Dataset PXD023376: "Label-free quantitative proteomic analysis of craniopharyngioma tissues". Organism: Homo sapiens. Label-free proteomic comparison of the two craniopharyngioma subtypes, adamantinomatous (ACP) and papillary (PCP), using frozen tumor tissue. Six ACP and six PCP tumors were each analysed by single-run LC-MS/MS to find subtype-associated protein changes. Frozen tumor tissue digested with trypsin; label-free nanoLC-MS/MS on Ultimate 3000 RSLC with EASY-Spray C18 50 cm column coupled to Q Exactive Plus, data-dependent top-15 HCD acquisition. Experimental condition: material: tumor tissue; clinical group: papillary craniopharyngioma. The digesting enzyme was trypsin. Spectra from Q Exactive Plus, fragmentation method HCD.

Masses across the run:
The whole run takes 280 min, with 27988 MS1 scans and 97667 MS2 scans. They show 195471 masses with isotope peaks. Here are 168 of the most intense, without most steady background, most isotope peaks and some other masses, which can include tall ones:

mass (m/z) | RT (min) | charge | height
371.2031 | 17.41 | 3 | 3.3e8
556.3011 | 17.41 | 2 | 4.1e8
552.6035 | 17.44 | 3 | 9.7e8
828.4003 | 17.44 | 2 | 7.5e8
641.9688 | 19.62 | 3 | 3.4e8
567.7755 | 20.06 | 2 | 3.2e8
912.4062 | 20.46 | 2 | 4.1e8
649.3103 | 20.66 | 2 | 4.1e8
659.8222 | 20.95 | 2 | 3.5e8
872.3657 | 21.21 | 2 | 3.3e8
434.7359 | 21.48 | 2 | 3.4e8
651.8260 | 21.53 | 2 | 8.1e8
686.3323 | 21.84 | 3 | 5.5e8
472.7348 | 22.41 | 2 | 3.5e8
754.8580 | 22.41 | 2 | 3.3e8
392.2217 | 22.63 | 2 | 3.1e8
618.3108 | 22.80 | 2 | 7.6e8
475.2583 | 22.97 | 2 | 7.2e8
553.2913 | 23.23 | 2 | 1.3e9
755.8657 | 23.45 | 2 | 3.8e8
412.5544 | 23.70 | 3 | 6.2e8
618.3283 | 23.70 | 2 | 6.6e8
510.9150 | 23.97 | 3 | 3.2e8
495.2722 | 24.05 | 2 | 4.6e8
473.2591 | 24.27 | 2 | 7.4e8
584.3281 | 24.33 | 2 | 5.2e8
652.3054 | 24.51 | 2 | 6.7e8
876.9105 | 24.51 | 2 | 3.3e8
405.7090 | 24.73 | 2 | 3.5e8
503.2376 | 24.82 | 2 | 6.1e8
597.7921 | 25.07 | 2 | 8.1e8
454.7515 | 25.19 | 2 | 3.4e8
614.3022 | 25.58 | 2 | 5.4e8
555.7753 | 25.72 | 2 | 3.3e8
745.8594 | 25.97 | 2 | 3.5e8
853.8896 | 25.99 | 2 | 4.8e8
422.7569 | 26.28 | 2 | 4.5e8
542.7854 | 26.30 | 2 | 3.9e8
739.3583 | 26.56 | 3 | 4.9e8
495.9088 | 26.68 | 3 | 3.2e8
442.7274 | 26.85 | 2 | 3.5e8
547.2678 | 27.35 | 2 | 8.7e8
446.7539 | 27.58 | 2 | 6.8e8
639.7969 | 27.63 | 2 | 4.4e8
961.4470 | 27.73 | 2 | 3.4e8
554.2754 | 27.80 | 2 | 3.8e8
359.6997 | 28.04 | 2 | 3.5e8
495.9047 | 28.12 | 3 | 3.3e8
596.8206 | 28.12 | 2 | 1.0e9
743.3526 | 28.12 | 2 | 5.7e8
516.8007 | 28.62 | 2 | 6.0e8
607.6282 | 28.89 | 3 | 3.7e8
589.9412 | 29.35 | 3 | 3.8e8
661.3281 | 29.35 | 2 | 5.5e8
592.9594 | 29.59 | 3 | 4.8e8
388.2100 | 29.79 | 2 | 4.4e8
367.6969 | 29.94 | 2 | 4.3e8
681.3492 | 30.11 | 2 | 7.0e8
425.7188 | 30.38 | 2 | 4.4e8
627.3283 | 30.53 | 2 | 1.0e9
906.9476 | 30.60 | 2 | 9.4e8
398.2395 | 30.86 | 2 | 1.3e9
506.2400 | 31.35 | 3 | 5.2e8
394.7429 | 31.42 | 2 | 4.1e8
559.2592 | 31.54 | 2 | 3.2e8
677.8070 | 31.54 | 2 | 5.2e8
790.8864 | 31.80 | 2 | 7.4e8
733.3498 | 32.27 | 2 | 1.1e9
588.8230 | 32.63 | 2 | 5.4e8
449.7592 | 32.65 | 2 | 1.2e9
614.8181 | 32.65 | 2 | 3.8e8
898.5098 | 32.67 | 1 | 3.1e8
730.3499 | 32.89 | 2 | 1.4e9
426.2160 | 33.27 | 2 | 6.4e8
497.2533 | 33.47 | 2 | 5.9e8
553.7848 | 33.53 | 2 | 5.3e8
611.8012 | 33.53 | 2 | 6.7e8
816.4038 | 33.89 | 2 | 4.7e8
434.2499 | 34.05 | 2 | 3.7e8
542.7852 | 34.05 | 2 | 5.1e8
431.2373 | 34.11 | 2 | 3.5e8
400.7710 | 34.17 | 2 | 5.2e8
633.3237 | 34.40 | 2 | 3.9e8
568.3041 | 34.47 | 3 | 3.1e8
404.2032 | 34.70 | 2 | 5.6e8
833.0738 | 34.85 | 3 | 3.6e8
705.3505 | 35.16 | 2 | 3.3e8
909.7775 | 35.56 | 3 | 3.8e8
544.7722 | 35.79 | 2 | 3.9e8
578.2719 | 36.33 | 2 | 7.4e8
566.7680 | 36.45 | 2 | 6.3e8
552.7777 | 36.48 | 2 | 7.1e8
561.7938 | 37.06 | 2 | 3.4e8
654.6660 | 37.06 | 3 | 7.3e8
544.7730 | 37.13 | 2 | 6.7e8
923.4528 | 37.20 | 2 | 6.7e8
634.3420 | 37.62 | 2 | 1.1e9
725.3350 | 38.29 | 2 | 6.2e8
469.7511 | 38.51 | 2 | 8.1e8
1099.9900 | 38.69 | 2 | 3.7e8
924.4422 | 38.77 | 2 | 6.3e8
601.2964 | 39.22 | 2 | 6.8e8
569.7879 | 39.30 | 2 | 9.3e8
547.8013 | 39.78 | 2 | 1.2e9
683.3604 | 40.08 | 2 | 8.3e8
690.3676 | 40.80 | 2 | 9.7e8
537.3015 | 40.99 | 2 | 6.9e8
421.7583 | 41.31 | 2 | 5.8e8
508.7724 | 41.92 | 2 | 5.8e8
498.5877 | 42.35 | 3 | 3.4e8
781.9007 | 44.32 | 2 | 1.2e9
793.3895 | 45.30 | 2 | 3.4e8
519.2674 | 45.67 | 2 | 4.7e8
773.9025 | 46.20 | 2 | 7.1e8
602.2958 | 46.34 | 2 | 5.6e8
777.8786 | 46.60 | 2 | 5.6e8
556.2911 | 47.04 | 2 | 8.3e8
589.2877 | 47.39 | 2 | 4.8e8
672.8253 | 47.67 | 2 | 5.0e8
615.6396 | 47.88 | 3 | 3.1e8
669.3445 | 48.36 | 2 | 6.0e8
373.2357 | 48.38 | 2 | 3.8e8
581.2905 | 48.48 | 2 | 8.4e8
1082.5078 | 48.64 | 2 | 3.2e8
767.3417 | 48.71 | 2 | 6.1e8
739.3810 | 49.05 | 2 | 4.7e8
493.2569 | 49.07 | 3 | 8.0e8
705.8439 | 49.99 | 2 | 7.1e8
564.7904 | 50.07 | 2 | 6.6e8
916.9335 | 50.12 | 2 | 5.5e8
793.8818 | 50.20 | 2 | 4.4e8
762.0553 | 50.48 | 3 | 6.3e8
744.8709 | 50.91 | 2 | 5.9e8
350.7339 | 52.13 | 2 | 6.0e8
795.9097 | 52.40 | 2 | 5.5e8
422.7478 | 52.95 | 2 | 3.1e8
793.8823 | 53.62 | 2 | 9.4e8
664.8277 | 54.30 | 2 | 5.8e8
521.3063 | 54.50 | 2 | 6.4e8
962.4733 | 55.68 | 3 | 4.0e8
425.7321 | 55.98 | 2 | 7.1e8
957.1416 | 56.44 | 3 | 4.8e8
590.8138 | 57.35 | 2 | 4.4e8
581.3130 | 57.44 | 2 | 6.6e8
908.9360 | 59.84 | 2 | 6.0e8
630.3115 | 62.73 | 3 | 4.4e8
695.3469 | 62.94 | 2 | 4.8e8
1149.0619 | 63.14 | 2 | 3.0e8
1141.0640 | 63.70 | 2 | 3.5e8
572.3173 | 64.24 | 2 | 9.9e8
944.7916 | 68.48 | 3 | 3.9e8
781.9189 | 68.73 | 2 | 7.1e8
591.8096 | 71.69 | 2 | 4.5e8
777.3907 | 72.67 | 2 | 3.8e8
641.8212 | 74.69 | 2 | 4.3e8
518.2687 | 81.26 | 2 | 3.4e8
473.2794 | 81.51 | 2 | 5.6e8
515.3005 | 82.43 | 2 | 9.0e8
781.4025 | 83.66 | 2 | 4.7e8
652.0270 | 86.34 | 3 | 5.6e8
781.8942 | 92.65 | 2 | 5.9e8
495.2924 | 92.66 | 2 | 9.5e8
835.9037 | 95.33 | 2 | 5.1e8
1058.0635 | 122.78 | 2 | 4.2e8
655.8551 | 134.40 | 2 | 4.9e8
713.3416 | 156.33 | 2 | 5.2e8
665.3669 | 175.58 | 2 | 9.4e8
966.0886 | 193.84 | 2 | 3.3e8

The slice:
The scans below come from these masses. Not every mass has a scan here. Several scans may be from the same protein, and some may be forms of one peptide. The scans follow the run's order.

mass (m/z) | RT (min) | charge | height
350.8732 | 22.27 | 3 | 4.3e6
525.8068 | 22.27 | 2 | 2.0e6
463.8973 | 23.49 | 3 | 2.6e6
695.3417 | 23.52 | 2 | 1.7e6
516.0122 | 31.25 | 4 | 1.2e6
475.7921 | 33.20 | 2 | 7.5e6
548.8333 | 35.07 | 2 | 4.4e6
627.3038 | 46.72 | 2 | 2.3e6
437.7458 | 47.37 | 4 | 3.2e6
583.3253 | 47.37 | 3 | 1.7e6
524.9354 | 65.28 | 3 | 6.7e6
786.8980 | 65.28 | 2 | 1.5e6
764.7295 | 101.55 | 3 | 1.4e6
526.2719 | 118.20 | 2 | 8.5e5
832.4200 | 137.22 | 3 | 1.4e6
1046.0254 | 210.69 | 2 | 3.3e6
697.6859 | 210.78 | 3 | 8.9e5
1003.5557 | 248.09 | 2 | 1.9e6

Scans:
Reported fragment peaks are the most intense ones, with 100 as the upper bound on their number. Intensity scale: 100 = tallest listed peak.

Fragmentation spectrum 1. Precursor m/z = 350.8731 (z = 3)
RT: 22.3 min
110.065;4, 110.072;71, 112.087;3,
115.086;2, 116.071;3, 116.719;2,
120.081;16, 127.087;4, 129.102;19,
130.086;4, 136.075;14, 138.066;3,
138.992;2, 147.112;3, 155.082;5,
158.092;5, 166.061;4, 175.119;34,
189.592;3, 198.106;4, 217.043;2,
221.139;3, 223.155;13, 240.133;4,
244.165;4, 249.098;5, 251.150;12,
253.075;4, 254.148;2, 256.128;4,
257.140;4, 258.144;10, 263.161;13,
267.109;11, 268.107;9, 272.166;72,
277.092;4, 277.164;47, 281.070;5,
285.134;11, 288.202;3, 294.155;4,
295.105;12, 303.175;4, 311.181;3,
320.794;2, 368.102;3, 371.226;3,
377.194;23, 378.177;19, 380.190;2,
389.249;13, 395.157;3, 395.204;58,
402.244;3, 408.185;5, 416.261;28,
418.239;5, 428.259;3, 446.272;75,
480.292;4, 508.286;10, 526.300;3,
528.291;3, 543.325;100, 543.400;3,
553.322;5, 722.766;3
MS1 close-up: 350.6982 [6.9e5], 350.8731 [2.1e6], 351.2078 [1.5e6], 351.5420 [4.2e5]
Identified fragments:
- y1 +R, 175.119
- y2 +L, 288.202
- y3 +T, 389.249
- y4 +G, 446.272
- y5 +P, 543.325
- y5²⁺, 272.166
- b2 +KE, 258.144
- b3 +H, 395.204
- b3²⁺, 198.106
- b4 +I, 508.286
- b5²⁺ +P, 303.175
- y1-NH3, 158.092
- y4-H2O, 428.259
- y5-NH3, 526.300
- y5-H2O²⁺, 263.161
- b2-H2O, 240.133
- b3-H2O, 377.194
- b3-NH3, 378.177
- b3-NH3²⁺, 189.592
- a4, 480.292
- int. PG-CO, 127.087
- int. PG, 155.082
- int. HI-CO, 223.155
- int. EH-H2O, 249.098
- int. HI, 251.150
- int. PGT, 256.128
- int. EH, 267.109
- int. EHI, 380.190
- imm H, 110.072
- imm R-NH3, 112.087
Rank 1: KEHIPGTLR (99%)
Protein: Pyruvate dehydrogenase protein X component, mitochondrial (PDHX, O00330)

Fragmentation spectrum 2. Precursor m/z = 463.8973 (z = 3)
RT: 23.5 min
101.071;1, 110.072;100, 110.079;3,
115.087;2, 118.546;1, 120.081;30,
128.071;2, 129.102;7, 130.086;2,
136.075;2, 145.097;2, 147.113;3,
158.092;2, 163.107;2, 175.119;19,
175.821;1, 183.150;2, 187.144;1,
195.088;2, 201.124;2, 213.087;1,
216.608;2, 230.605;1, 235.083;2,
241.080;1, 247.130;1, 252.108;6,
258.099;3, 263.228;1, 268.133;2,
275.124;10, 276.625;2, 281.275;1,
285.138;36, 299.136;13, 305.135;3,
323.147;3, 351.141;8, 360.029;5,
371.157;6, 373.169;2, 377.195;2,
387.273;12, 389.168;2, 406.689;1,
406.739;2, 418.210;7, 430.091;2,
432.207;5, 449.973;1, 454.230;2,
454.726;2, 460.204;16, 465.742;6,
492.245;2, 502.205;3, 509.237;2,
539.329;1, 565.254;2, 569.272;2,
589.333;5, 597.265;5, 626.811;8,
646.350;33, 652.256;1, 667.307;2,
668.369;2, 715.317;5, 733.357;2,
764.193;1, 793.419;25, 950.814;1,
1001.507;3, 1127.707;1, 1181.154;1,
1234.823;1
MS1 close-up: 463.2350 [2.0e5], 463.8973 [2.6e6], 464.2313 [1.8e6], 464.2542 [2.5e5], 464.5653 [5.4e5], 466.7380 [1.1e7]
Identified fragments:
- y1 +R, 175.119
- y3 +LV, 387.273
- y5 +SD, 589.333
- y6 +G, 646.350
- y7 +F, 793.419
- y8²⁺ +H, 465.742
- y9 +A, 1001.507
- y11²⁺ +HN, 626.811
- y11³⁺, 418.210
- b2 +HH, 275.124
- b3 +N, 389.168
- b3²⁺, 195.088
- b4 +A, 460.204
- b4²⁺, 230.605
- b5 +H, 597.265
- b5²⁺, 299.136
- b9²⁺, 502.205
- y1-NH3, 158.092
- b3-H2O, 371.157
- a2, 247.130
- a4, 432.207
- a5, 569.272
- int. HN, 252.108
- int. HNA, 323.147
- int. GSDL, 373.169
- imm H, 110.072
- imm F, 120.081
Rank 1: HHNAHFGSDLVR (99%)
Protein: Synaptotagmin-like protein 1 (SYTL1, Q8IYJ3)

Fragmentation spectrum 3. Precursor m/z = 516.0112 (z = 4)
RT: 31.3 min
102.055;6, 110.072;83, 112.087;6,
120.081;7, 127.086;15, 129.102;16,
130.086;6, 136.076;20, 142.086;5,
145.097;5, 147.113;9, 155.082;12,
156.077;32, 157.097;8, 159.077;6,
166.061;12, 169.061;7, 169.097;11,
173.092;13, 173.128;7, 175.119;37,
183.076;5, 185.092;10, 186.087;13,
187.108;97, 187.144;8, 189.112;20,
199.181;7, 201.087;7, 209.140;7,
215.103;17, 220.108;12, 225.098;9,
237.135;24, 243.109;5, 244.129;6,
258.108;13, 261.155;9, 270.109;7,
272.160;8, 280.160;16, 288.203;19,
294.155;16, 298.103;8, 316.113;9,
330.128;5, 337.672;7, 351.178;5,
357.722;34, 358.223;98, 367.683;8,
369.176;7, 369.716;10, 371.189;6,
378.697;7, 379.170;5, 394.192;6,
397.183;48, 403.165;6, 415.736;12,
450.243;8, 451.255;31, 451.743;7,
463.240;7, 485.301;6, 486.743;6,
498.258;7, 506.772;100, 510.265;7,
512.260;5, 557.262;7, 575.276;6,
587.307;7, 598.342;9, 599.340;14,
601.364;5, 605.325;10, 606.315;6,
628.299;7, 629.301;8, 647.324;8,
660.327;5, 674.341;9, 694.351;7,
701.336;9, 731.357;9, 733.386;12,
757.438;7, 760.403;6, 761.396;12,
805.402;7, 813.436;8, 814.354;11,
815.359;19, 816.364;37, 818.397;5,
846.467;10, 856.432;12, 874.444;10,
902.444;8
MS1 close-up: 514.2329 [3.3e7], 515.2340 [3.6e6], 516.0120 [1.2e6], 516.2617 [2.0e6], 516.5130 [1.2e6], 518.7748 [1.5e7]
Identified fragments:
- y1 +H, 156.077
- y2 +S, 243.109
- y4 +PG, 397.183
- y5 +I, 510.265
- y7²⁺ +HS, 367.683
- y8 +A, 805.402
- y9 +P, 902.444
- y14²⁺, 694.351
- y14³⁺, 463.240
- b2 +VH, 237.135
- b4 +VN, 450.243
- b5 +H, 587.307
- b5²⁺, 294.155
- b6 +S, 674.341
- b6²⁺, 337.672
- y2-H2O, 225.098
- y4-H2O, 379.170
- y8-H2O²⁺, 394.192
- a2, 209.140
- int. HVN, 351.178
- imm H, 110.072
Rank 1: VHVNHSPSISTPAHSIPGSH (99%)
Protein: Calcium-activated chloride channel regulator 2 (CLCA2, Q9UQC9)

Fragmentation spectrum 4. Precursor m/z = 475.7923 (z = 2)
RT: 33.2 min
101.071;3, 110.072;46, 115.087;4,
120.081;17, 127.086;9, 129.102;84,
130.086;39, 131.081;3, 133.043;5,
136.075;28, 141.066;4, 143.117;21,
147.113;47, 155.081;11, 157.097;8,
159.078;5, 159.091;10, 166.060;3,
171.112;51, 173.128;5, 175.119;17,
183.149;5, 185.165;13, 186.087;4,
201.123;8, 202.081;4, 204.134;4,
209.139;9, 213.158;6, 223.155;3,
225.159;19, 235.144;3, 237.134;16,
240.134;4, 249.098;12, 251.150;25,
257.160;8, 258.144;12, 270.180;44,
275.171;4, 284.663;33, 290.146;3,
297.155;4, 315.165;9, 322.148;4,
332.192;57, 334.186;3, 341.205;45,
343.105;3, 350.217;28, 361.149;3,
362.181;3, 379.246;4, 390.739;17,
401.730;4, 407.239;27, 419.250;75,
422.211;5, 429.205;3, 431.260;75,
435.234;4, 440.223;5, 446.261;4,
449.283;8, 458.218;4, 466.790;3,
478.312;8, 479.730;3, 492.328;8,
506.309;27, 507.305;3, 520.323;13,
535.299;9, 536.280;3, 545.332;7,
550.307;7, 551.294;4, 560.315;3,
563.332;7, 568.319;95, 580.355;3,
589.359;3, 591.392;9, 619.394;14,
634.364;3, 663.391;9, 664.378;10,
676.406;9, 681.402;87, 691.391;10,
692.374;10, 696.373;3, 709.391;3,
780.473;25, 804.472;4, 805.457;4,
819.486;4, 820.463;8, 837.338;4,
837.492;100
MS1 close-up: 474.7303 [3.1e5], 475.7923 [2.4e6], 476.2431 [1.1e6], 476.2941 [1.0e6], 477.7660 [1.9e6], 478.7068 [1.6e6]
Identified fragments:
- y1 +K, 147.113
- y2 +Q, 275.171
- y3 +G, 332.192
- y4 +V, 431.260
- y5 +H, 568.319
- y5²⁺, 284.663
- y6 +L, 681.402
- y6²⁺, 341.205
- y7 +V, 780.473
- y7²⁺, 390.739
- y8 +G, 837.492
- y8²⁺, 419.250
- b2 +LG, 171.112
- b3 +V, 270.180
- b5 +LH, 520.323
- b6 +V, 619.394
- b7 +G, 676.406
- b8 +Q, 804.472
- y1-H2O, 129.102
- y1-NH3, 130.086
- y2-H2O, 257.160
- y2-NH3, 258.144
- y3-NH3, 315.165
- y5-NH3, 551.294
- y6-NH3, 664.378
- y8-NH3, 820.463
- a2, 143.117
- a5, 492.328
- a6, 591.392
- parent-H2O²⁺, 466.790
- int. GV, 157.097
- int. VL-CO, 185.165
- int. GQ, 186.087
- int. HV-CO, 209.139
- int. VL, 213.158
- int. LH-CO, 223.155
- int. HV, 237.134
- int. LH, 251.150
- int. VLH, 350.217
- int. GVLH, 407.239
- int. HVGQ, 422.211
- int. VLHV, 449.283
- imm Q, 101.071
- imm H, 110.072
Rank 1: LGVLHVGQK (99%)
Protein: Phosphatidylinositol-3-phosphatase SAC1 (SACM1L, Q9NTJ5)

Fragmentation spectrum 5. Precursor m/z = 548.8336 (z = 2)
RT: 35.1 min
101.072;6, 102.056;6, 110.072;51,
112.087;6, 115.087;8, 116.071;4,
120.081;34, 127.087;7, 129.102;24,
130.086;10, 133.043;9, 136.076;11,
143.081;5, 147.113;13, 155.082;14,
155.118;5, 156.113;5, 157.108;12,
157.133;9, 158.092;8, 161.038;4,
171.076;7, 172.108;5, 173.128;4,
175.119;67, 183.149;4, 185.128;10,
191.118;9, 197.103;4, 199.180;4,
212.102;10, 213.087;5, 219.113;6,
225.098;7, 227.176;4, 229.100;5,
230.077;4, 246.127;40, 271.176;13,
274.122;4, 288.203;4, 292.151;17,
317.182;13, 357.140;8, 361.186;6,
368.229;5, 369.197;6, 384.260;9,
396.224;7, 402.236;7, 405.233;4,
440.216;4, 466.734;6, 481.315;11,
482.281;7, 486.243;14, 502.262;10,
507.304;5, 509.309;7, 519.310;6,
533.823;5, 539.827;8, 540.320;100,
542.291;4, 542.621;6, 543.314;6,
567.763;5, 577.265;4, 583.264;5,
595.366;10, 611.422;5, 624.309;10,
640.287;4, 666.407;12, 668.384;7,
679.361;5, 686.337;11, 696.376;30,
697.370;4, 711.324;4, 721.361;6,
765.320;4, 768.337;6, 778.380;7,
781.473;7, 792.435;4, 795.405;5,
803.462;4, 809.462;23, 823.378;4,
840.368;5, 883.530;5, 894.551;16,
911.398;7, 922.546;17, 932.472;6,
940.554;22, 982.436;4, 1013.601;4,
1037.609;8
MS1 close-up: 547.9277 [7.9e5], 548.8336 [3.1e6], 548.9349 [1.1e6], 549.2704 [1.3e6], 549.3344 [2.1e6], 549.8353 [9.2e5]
Identified fragments:
- y1 +R, 175.119
- y2 +L, 288.203
- y5 +PIL, 611.422
- y9, 883.530
- y10 +G, 940.554
- b6, 486.243
- b7²⁺ +P, 292.151
- b8 +I, 696.376
- b9 +L, 809.462
- b9²⁺, 405.233
- b10 +L, 922.546
- y1-H2O, 157.108
- y1-NH3, 158.092
- y2-NH3, 271.176
- y3-NH3, 384.260
- b2-NH3, 197.103
- b9-NH3, 792.435
- b9-H2O²⁺, 396.224
- a8, 668.384
- a9, 781.473
- a10, 894.551
- parent-H2O²⁺, 539.827
- parent-NH3²⁺, 540.320
- imm R-NH3, 112.087
Rank 1: RGGSGAPILLR (99%)
Protein: Persulfide dioxygenase ETHE1, mitochondrial (ETHE1, O95571)

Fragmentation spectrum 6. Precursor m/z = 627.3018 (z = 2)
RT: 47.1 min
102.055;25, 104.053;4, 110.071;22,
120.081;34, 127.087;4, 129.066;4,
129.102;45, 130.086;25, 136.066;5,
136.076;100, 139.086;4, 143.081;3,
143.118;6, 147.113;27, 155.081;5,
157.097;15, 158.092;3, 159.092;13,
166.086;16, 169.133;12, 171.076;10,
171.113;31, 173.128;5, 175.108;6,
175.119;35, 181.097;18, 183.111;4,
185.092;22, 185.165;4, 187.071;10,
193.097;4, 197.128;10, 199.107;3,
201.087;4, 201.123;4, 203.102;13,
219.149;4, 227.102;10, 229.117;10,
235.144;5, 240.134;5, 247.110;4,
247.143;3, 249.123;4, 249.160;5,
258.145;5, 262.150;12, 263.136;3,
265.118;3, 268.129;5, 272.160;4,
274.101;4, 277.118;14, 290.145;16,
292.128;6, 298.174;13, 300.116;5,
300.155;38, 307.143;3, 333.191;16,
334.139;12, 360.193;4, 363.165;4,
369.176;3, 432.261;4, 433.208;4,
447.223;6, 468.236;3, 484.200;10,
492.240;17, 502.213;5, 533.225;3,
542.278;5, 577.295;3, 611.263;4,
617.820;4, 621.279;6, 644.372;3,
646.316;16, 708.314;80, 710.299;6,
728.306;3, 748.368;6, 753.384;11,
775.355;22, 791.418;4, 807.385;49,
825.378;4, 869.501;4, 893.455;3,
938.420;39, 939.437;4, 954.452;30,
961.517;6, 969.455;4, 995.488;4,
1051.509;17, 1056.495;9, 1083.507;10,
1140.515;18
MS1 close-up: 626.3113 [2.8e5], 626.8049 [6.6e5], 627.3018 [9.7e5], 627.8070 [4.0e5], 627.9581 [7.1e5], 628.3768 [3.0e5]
Identified fragments:
- y1 +R, 175.119
- y2 +D, 290.145
- y4 +QD, 533.225
- y5 +I, 646.316
- y6 +E, 775.355
- y7 +Y, 938.420
- y8 +I, 1051.509
- b2 +TT, 203.102
- y1-NH3, 158.092
- b2-H2O, 185.092
- b3-H2O, 298.174
- a2, 175.108
- imm E, 102.055
- imm Y, 136.076
Rank 1: TTIYEIQDDR (99%)
Protein: Gamma-interferon-inducible protein 16 (IFI16, Q16666)
Another precursor seems to contribute: EKEDPEPSTDGTYVWK/3 at m/z 627.62, with y1 147.113, b2 258.145, y2 333.191, y3 432.261, b4 502.213, b6 728.306, y9 1056.495

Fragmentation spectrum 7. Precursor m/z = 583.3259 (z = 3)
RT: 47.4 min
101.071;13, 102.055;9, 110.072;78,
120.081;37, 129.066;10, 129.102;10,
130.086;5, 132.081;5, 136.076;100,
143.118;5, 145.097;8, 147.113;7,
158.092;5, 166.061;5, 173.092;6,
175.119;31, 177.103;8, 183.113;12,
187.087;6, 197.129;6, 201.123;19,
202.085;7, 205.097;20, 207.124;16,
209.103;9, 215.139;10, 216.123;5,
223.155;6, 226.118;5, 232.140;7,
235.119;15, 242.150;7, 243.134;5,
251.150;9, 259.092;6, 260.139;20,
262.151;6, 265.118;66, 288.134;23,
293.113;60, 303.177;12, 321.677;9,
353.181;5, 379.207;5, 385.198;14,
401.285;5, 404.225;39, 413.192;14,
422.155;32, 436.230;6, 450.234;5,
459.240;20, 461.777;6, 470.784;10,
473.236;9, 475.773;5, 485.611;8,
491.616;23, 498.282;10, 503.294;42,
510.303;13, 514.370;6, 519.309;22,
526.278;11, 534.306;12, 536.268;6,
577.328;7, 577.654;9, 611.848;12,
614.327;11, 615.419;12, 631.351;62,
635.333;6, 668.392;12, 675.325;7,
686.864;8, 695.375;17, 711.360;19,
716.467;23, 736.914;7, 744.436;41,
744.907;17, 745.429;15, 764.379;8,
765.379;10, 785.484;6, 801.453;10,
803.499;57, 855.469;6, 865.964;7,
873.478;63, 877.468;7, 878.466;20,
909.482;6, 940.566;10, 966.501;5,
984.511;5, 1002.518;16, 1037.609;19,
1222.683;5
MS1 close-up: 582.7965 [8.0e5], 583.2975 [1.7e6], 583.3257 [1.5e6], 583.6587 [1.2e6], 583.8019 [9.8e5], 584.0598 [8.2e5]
Identified fragments:
- y1 +R, 175.119
- y3 +II, 401.285
- y4 +I, 514.370
- y5 +T, 615.419
- y6 +T, 716.467
- y7 +S, 803.499
- y8 +H, 940.566
- y8²⁺, 470.784
- y9 +P, 1037.609
- y9²⁺, 519.309
- y11 +GQ, 1222.683
- y11²⁺, 611.848
- y12²⁺ +L, 668.392
- y13²⁺ +H, 736.914
- y13³⁺, 491.616
- b2 +FG, 205.097
- b4 +AH, 413.192
- b5 +L, 526.278
- b7 +GQ, 711.360
- b9²⁺ +PH, 473.236
- y1-NH3, 158.092
- y7-H2O, 785.484
- y8-H2O²⁺, 461.777
- y9-H2O²⁺, 510.303
- b2-H2O, 187.087
- a2, 177.103
- a4, 385.198
- a5, 498.282
- parent-H2O³⁺, 577.328
- parent-NH3³⁺, 577.654
- int. GAHL, 379.207
- int. HLGQ, 436.230
- imm Q, 101.071
- imm H, 110.072
- imm F, 120.081
Rank 1: FGAHLGQPHSTTIIIR (99%)
Protein: Integrin beta-4 (ITGB4, P16144)

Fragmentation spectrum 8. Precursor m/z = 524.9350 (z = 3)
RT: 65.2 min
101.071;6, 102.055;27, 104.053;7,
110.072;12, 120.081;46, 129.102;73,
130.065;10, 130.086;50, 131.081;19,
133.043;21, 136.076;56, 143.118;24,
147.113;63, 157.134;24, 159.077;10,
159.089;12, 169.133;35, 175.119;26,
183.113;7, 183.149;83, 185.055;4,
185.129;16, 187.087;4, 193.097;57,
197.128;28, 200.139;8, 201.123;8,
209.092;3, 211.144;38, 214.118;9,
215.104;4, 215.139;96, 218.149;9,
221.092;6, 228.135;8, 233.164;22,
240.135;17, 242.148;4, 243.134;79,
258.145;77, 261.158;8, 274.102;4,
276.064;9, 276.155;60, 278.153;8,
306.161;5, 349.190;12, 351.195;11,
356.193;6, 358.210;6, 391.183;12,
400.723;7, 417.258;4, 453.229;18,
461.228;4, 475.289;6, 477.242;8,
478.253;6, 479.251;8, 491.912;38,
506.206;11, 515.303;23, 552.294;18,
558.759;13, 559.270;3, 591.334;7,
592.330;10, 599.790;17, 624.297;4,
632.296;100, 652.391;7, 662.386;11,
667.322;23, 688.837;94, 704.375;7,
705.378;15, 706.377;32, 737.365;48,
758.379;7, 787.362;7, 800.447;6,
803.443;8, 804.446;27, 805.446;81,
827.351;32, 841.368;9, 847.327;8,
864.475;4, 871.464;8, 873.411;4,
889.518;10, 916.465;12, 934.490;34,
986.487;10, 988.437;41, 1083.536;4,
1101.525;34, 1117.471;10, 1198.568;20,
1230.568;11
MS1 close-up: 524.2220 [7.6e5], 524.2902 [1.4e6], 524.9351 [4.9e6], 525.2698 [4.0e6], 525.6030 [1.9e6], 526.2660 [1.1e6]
Identified fragments:
- y1 +K, 147.113
- y2 +E, 276.155
- y3 +D, 391.183
- y4 +D, 506.206
- y7 +PED, 847.327
- y9²⁺ +IR, 558.759
- y10²⁺ +F, 632.296
- y11²⁺ +L, 688.837
- y12²⁺ +P, 737.365
- y12³⁺, 491.912
- b2 +VP, 197.128
- y1-H2O, 129.102
- y1-NH3, 130.086
- y2-H2O, 258.145
- y3-H2O²⁺, 187.087
- a2, 169.133
- int. PLF, 358.210
- int. FIR, 417.258
- imm E, 102.055
- imm F, 120.081
Rank 1: VPLFIRPEDDDEK (99%)
Protein: Integrin beta-4 (ITGB4, P16144)

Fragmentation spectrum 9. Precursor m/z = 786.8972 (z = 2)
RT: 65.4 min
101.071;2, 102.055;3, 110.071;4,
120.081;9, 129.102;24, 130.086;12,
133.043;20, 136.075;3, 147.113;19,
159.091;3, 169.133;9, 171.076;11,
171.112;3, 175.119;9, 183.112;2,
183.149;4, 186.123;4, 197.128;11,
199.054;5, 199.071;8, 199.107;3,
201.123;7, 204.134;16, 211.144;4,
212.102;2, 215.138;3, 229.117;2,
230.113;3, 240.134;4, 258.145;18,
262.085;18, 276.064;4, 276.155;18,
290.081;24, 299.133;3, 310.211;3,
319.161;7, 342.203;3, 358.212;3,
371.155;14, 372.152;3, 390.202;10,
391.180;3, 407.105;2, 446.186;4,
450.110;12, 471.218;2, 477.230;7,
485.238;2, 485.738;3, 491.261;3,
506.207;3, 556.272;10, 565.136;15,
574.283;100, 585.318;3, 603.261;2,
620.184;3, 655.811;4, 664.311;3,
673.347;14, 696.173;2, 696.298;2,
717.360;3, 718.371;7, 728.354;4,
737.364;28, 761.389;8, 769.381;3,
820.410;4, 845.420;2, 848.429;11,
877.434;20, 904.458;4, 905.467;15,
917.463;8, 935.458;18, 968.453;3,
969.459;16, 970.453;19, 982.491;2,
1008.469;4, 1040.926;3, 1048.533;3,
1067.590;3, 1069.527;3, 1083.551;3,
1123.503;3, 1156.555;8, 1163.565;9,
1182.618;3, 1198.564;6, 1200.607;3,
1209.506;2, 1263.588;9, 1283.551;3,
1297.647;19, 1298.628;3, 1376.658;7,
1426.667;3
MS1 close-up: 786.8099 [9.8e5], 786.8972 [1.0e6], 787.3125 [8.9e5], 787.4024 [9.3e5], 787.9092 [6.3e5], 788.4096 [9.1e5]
The same neutral mass as scan 8, in a different charge state and at about the same time. The peaks in common include scan 8's b2, y1, y2, y3, y4 and y12²⁺.
Identified fragments:
- y1 +K, 147.113
- y2 +E, 276.155
- y3 +D, 391.180
- y4 +D, 506.207
- y10, 1263.588
- y11 +L, 1376.658
- y12²⁺ +P, 737.364
- b2 +VP, 197.128
- b3 +L, 310.211
- b9, 1067.590
- b10 +D, 1182.618
- b11 +D, 1297.647
- b12 +E, 1426.667
- y1-H2O, 129.102
- y1-NH3, 130.086
- y2-H2O, 258.145
- y12-H2O²⁺, 728.354
- a2, 169.133
- int. PLF, 358.212
- imm E, 102.055
- imm F, 120.081
Rank 1: VPLFIRPEDDDEK (99%)
Protein: Integrin beta-4 (ITGB4, P16144)
Another precursor seems to contribute: C[+57.0215]EC[+57.0215]DMGFVPSADGK/2 at m/z 786.81, with y2 204.134, b2 290.081, y3 319.161, b3 450.110, y5 477.230, b4 565.136, y6 574.283, y7 673.347, b5 696.173, y9 877.434, y11 1123.503

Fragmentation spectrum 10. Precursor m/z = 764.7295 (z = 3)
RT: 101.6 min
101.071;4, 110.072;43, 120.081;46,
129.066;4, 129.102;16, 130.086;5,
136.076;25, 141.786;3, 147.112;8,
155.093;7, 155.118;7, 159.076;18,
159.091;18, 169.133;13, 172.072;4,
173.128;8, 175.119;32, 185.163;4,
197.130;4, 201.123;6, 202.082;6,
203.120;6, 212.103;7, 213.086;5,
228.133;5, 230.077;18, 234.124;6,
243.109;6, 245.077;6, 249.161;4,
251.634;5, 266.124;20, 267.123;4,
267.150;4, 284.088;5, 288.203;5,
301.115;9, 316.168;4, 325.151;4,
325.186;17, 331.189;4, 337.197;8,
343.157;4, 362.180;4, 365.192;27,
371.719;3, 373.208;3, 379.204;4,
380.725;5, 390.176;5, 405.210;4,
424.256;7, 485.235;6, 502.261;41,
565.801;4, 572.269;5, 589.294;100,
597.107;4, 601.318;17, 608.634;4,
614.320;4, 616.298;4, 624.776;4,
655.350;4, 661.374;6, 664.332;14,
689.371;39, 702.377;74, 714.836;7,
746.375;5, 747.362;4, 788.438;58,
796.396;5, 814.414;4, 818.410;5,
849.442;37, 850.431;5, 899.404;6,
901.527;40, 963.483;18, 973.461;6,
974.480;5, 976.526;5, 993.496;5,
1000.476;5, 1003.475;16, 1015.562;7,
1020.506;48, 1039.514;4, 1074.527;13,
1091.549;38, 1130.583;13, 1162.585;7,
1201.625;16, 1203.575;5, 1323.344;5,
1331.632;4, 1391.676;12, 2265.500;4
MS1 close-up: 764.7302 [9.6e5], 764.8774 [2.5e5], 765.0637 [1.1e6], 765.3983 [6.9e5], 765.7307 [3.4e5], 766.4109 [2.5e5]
Identified fragments:
- y1 +R, 175.119
- y3 +TE, 405.210
- y4 +P, 502.261
- y4²⁺, 251.634
- y5 +S, 589.294
- y6 +I, 702.377
- y7 +F, 849.442
- y8 +N, 963.483
- y9 +G, 1020.506
- y10 +A, 1091.549
- y11 +A, 1162.585
- b3 +VAG, 228.133
- b4 +H, 365.192
- b7 +PNI, 689.371
- b8 +V, 788.438
- b9 +I, 901.527
- b10 +N, 1015.562
- b11 +N[+0.9840], 1130.583
- b11²⁺, 565.801
- b12 +A, 1201.625
- b12²⁺, 601.318
- y4-NH3, 485.235
- y5-NH3, 572.269
- y9-NH3, 1003.475
- y10-NH3, 1074.527
- y16-NH3²⁺, 850.431
- a4, 337.197
- a7, 661.374
- int. AG-CO, 101.071
- int. AG, 129.066
- int. GN, 172.072
- int. IS-CO, 173.128
- int. IS, 201.123
- int. NN[+0.9840]-CO, 202.082
- int. PN, 212.103
- int. NN[+0.9840], 230.077
- int. AGN, 243.109
- int. AGH, 266.124
- int. NN[+0.9840]A, 301.115
- int. PNI, 325.186
- int. AGNF, 390.176
- int. PNIV, 424.256
- imm H, 110.072
- imm F, 120.081
Rank 1: VAGHPNIVINN[+0.9840]AAGNFISPTER (95%); VAGHPNIVIN[+0.9840]NAAGNFISPTER (5%)
The doubt is over which residue is modified.
Protein: 2,4-dienoyl-CoA reductase [(3E)-enoyl-CoA-producing], mitochondrial (DECR1, Q16698)

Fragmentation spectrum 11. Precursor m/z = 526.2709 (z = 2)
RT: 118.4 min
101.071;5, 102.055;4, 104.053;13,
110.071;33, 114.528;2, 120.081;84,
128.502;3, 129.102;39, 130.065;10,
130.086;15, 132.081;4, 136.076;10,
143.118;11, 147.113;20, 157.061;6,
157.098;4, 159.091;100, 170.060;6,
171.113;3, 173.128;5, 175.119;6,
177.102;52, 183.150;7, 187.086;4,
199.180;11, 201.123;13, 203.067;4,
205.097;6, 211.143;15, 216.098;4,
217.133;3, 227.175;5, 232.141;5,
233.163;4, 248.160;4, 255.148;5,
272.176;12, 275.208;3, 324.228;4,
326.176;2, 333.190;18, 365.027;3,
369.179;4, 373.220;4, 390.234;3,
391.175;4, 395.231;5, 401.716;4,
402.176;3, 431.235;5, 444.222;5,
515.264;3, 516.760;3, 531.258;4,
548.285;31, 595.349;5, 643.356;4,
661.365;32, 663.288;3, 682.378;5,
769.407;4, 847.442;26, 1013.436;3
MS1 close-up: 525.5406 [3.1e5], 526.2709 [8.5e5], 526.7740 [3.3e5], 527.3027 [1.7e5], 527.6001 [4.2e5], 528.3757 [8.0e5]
Identified fragments:
- y1 +K, 147.113
- y2 +W, 333.190
- y4 +SQ, 548.285
- y5 +L, 661.365
- y6 +W, 847.442
- b2 +GF, 205.097
- b3 +W, 391.175
- y1-H2O, 129.102
- y1-NH3, 130.086
- y3-NH3, 444.222
- y4-NH3, 531.258
- y5-H2O, 643.356
- b2-H2O, 187.086
- a2, 177.102
- int. LS-CO, 173.128
- int. LS, 201.123
- int. SQ, 216.098
- int. SQW, 402.176
- imm Q, 101.071
- imm F, 120.081
- imm W, 159.091
Rank 1: GFWLSQWK (99%)
Protein: Enoyl-[acyl-carrier-protein] reductase, mitochondrial (MECR, Q9BV79)

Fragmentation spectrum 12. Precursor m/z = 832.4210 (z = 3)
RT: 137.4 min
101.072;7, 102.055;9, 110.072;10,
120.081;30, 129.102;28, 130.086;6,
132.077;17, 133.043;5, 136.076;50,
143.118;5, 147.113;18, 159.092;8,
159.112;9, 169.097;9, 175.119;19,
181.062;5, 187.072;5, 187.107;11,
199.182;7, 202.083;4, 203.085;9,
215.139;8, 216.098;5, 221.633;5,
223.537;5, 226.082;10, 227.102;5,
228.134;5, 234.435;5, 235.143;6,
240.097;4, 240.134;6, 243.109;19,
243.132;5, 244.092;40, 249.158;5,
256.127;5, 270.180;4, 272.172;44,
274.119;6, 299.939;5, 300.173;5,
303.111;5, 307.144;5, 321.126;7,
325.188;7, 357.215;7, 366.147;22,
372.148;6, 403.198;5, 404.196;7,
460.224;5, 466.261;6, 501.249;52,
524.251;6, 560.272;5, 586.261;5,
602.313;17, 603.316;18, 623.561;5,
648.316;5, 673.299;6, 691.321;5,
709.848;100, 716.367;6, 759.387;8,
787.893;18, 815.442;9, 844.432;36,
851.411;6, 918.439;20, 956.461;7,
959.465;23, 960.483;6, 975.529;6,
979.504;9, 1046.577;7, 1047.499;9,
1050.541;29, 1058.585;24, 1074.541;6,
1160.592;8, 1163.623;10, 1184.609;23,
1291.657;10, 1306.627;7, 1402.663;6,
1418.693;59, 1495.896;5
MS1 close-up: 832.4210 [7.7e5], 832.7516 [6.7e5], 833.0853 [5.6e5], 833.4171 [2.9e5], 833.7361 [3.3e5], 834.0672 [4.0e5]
Identified fragments:
- y1 +K, 147.113
- y2 +C[+57.0215], 307.144
- y3 +P, 404.196
- y4 +P, 501.249
- y5 +F, 648.316
- y8 +PDV, 959.465
- y13, 1418.693
- y13²⁺, 709.848
- y14²⁺ +V, 759.387
- y15²⁺ +G, 787.893
- y16²⁺ +L, 844.432
- b2 +VS, 187.107
- y1-H2O, 129.102
- y1-NH3, 130.086
- y21-NH3²⁺, 1074.541
- b2-H2O, 169.097
- b3-H2O, 256.127
- b11-H2O, 960.483
- a2, 159.112
- int. SGG, 202.083
- int. VLG, 270.180
- int. GVPA, 325.188
- int. SVLG, 357.215
- imm H, 110.072
- imm F, 120.081
- imm C(cam), 133.043
Rank 1: VSSGGSFSVLGVPAGPHPDVFPPC[+57.0215]K (90%)
Protein: Calcium-activated chloride channel regulator 2 (CLCA2, Q9UQC9)

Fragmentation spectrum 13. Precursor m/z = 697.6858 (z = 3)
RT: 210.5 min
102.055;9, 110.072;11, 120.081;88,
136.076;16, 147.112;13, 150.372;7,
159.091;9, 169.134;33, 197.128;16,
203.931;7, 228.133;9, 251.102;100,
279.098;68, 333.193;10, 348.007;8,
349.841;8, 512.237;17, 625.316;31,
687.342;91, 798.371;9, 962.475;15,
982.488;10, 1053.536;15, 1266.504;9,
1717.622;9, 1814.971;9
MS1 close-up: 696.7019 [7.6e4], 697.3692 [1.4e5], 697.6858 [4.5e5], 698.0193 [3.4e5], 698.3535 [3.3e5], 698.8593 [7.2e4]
Identified fragments:
- y1 +K, 147.112
- y2 +W, 333.193
- y6, 687.342
- y8 +FQ, 962.475
- b2 +DY, 279.098
- y7-NH3, 798.371
- a2, 251.102
- int. PV-CO, 169.134
- int. PV, 197.128
- int. PVEGE, 512.237
- int. PVEGEL, 625.316
- imm E, 102.055
- imm F, 120.081
- imm Y, 136.076
- imm W, 159.091
Rank 1: DYIPVEGELLFQPGEAWK (90%)
Protein: Integrin beta-4 (ITGB4, P16144)

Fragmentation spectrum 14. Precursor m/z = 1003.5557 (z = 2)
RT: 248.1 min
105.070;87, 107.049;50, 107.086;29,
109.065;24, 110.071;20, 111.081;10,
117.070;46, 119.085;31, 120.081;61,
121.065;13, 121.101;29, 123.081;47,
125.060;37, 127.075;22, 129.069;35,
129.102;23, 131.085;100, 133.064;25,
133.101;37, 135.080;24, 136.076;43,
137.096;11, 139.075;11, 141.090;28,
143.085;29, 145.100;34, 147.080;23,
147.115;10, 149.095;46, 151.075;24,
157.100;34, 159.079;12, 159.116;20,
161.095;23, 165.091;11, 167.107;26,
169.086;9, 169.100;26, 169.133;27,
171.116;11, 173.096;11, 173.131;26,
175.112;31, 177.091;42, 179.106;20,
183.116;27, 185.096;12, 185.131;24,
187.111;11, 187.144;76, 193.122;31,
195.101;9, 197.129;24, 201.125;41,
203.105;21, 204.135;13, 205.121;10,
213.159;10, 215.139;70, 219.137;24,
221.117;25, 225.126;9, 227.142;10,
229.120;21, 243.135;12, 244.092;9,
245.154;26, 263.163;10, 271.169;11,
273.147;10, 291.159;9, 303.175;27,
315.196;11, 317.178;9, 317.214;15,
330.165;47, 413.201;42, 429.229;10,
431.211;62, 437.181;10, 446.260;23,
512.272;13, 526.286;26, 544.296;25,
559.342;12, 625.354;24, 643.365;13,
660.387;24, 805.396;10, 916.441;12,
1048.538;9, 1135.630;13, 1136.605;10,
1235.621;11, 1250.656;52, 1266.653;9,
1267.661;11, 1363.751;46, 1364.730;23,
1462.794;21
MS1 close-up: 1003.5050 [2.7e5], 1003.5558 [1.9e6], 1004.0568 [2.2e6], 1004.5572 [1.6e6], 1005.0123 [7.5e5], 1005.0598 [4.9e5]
Identified fragments:
- y1 +K, 147.115
- y2 +G, 204.135
- y3 +I, 317.214
- y4 +E, 446.260
- y5 +L, 559.342
- y6 +T, 660.387
- y11, 1135.630
- y12 +N[+0.9840], 1250.656
- y13 +L, 1363.751
- y14 +V, 1462.794
- b2 +TI, 215.139
- b4 +TD, 431.211
- b5 +I, 544.296
- b6 +V, 643.365
- y1-H2O, 129.102
- y2-NH3, 187.111
- y4-NH3, 429.229
- b2-H2O, 197.129
- b4-H2O, 413.201
- b5-H2O, 526.286
- b6-H2O, 625.354
- a2, 187.144
- int. ITD, 330.165
- imm F, 120.081
Rank 1: TITDIVLN[+0.9840]GTAFVTLEIGK (98%)
Protein: 2,4-dienoyl-CoA reductase [(3E)-enoyl-CoA-producing], mitochondrial (DECR1, Q16698)

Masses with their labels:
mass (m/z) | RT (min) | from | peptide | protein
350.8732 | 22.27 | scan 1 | KEHIPGTLR | PDHX
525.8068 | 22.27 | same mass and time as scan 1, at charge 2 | KEHIPGTLR | PDHX
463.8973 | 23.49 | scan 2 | HHNAHFGSDLVR | SYTL1
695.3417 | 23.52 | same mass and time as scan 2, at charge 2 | HHNAHFGSDLVR | SYTL1
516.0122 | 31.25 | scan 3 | VHVNHSPSISTPAHSIPGSH | CLCA2
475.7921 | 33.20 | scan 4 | LGVLHVGQK | SACM1L
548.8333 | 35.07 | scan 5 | RGGSGAPILLR | ETHE1
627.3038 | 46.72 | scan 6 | TTIYEIQDDR | IFI16
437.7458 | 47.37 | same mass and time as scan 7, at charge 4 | FGAHLGQPHSTTIIIR | ITGB4
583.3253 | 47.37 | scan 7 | FGAHLGQPHSTTIIIR | ITGB4
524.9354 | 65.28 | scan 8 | VPLFIRPEDDDEK | ITGB4
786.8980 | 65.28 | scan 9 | VPLFIRPEDDDEK | ITGB4
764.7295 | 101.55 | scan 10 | VAGHPNIVINN[+0.9840]AAGNFISPTER (site uncertain) | DECR1
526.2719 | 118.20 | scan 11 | GFWLSQWK | MECR
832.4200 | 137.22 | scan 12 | VSSGGSFSVLGVPAGPHPDVFPPC[+57.0215]K | CLCA2
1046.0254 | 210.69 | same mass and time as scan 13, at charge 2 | DYIPVEGELLFQPGEAWK | ITGB4
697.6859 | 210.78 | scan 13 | DYIPVEGELLFQPGEAWK | ITGB4
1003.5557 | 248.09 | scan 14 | TITDIVLN[+0.9840]GTAFVTLEIGK | DECR1

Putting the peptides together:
- Scans 3 and 12: 2 peptides of Calcium-activated chloride channel regulator 2 (CLCA2, Q9UQC9). These scans cover residues 689-708 and 744-768 of its 943 residues.
- Scans 7, 8, 9 and 13: 3 peptides of Integrin beta-4 (ITGB4, P16144). These scans cover residues 946-958, 1038-1055 and 1088-1103 of its 1822 residues.
- Scans 10 and 14: 2 peptides of 2,4-dienoyl-CoA reductase [(3E)-enoyl-CoA-producing], mitochondrial (DECR1, Q16698). These scans cover residues 134-155 and 163-181 of its 335 residues.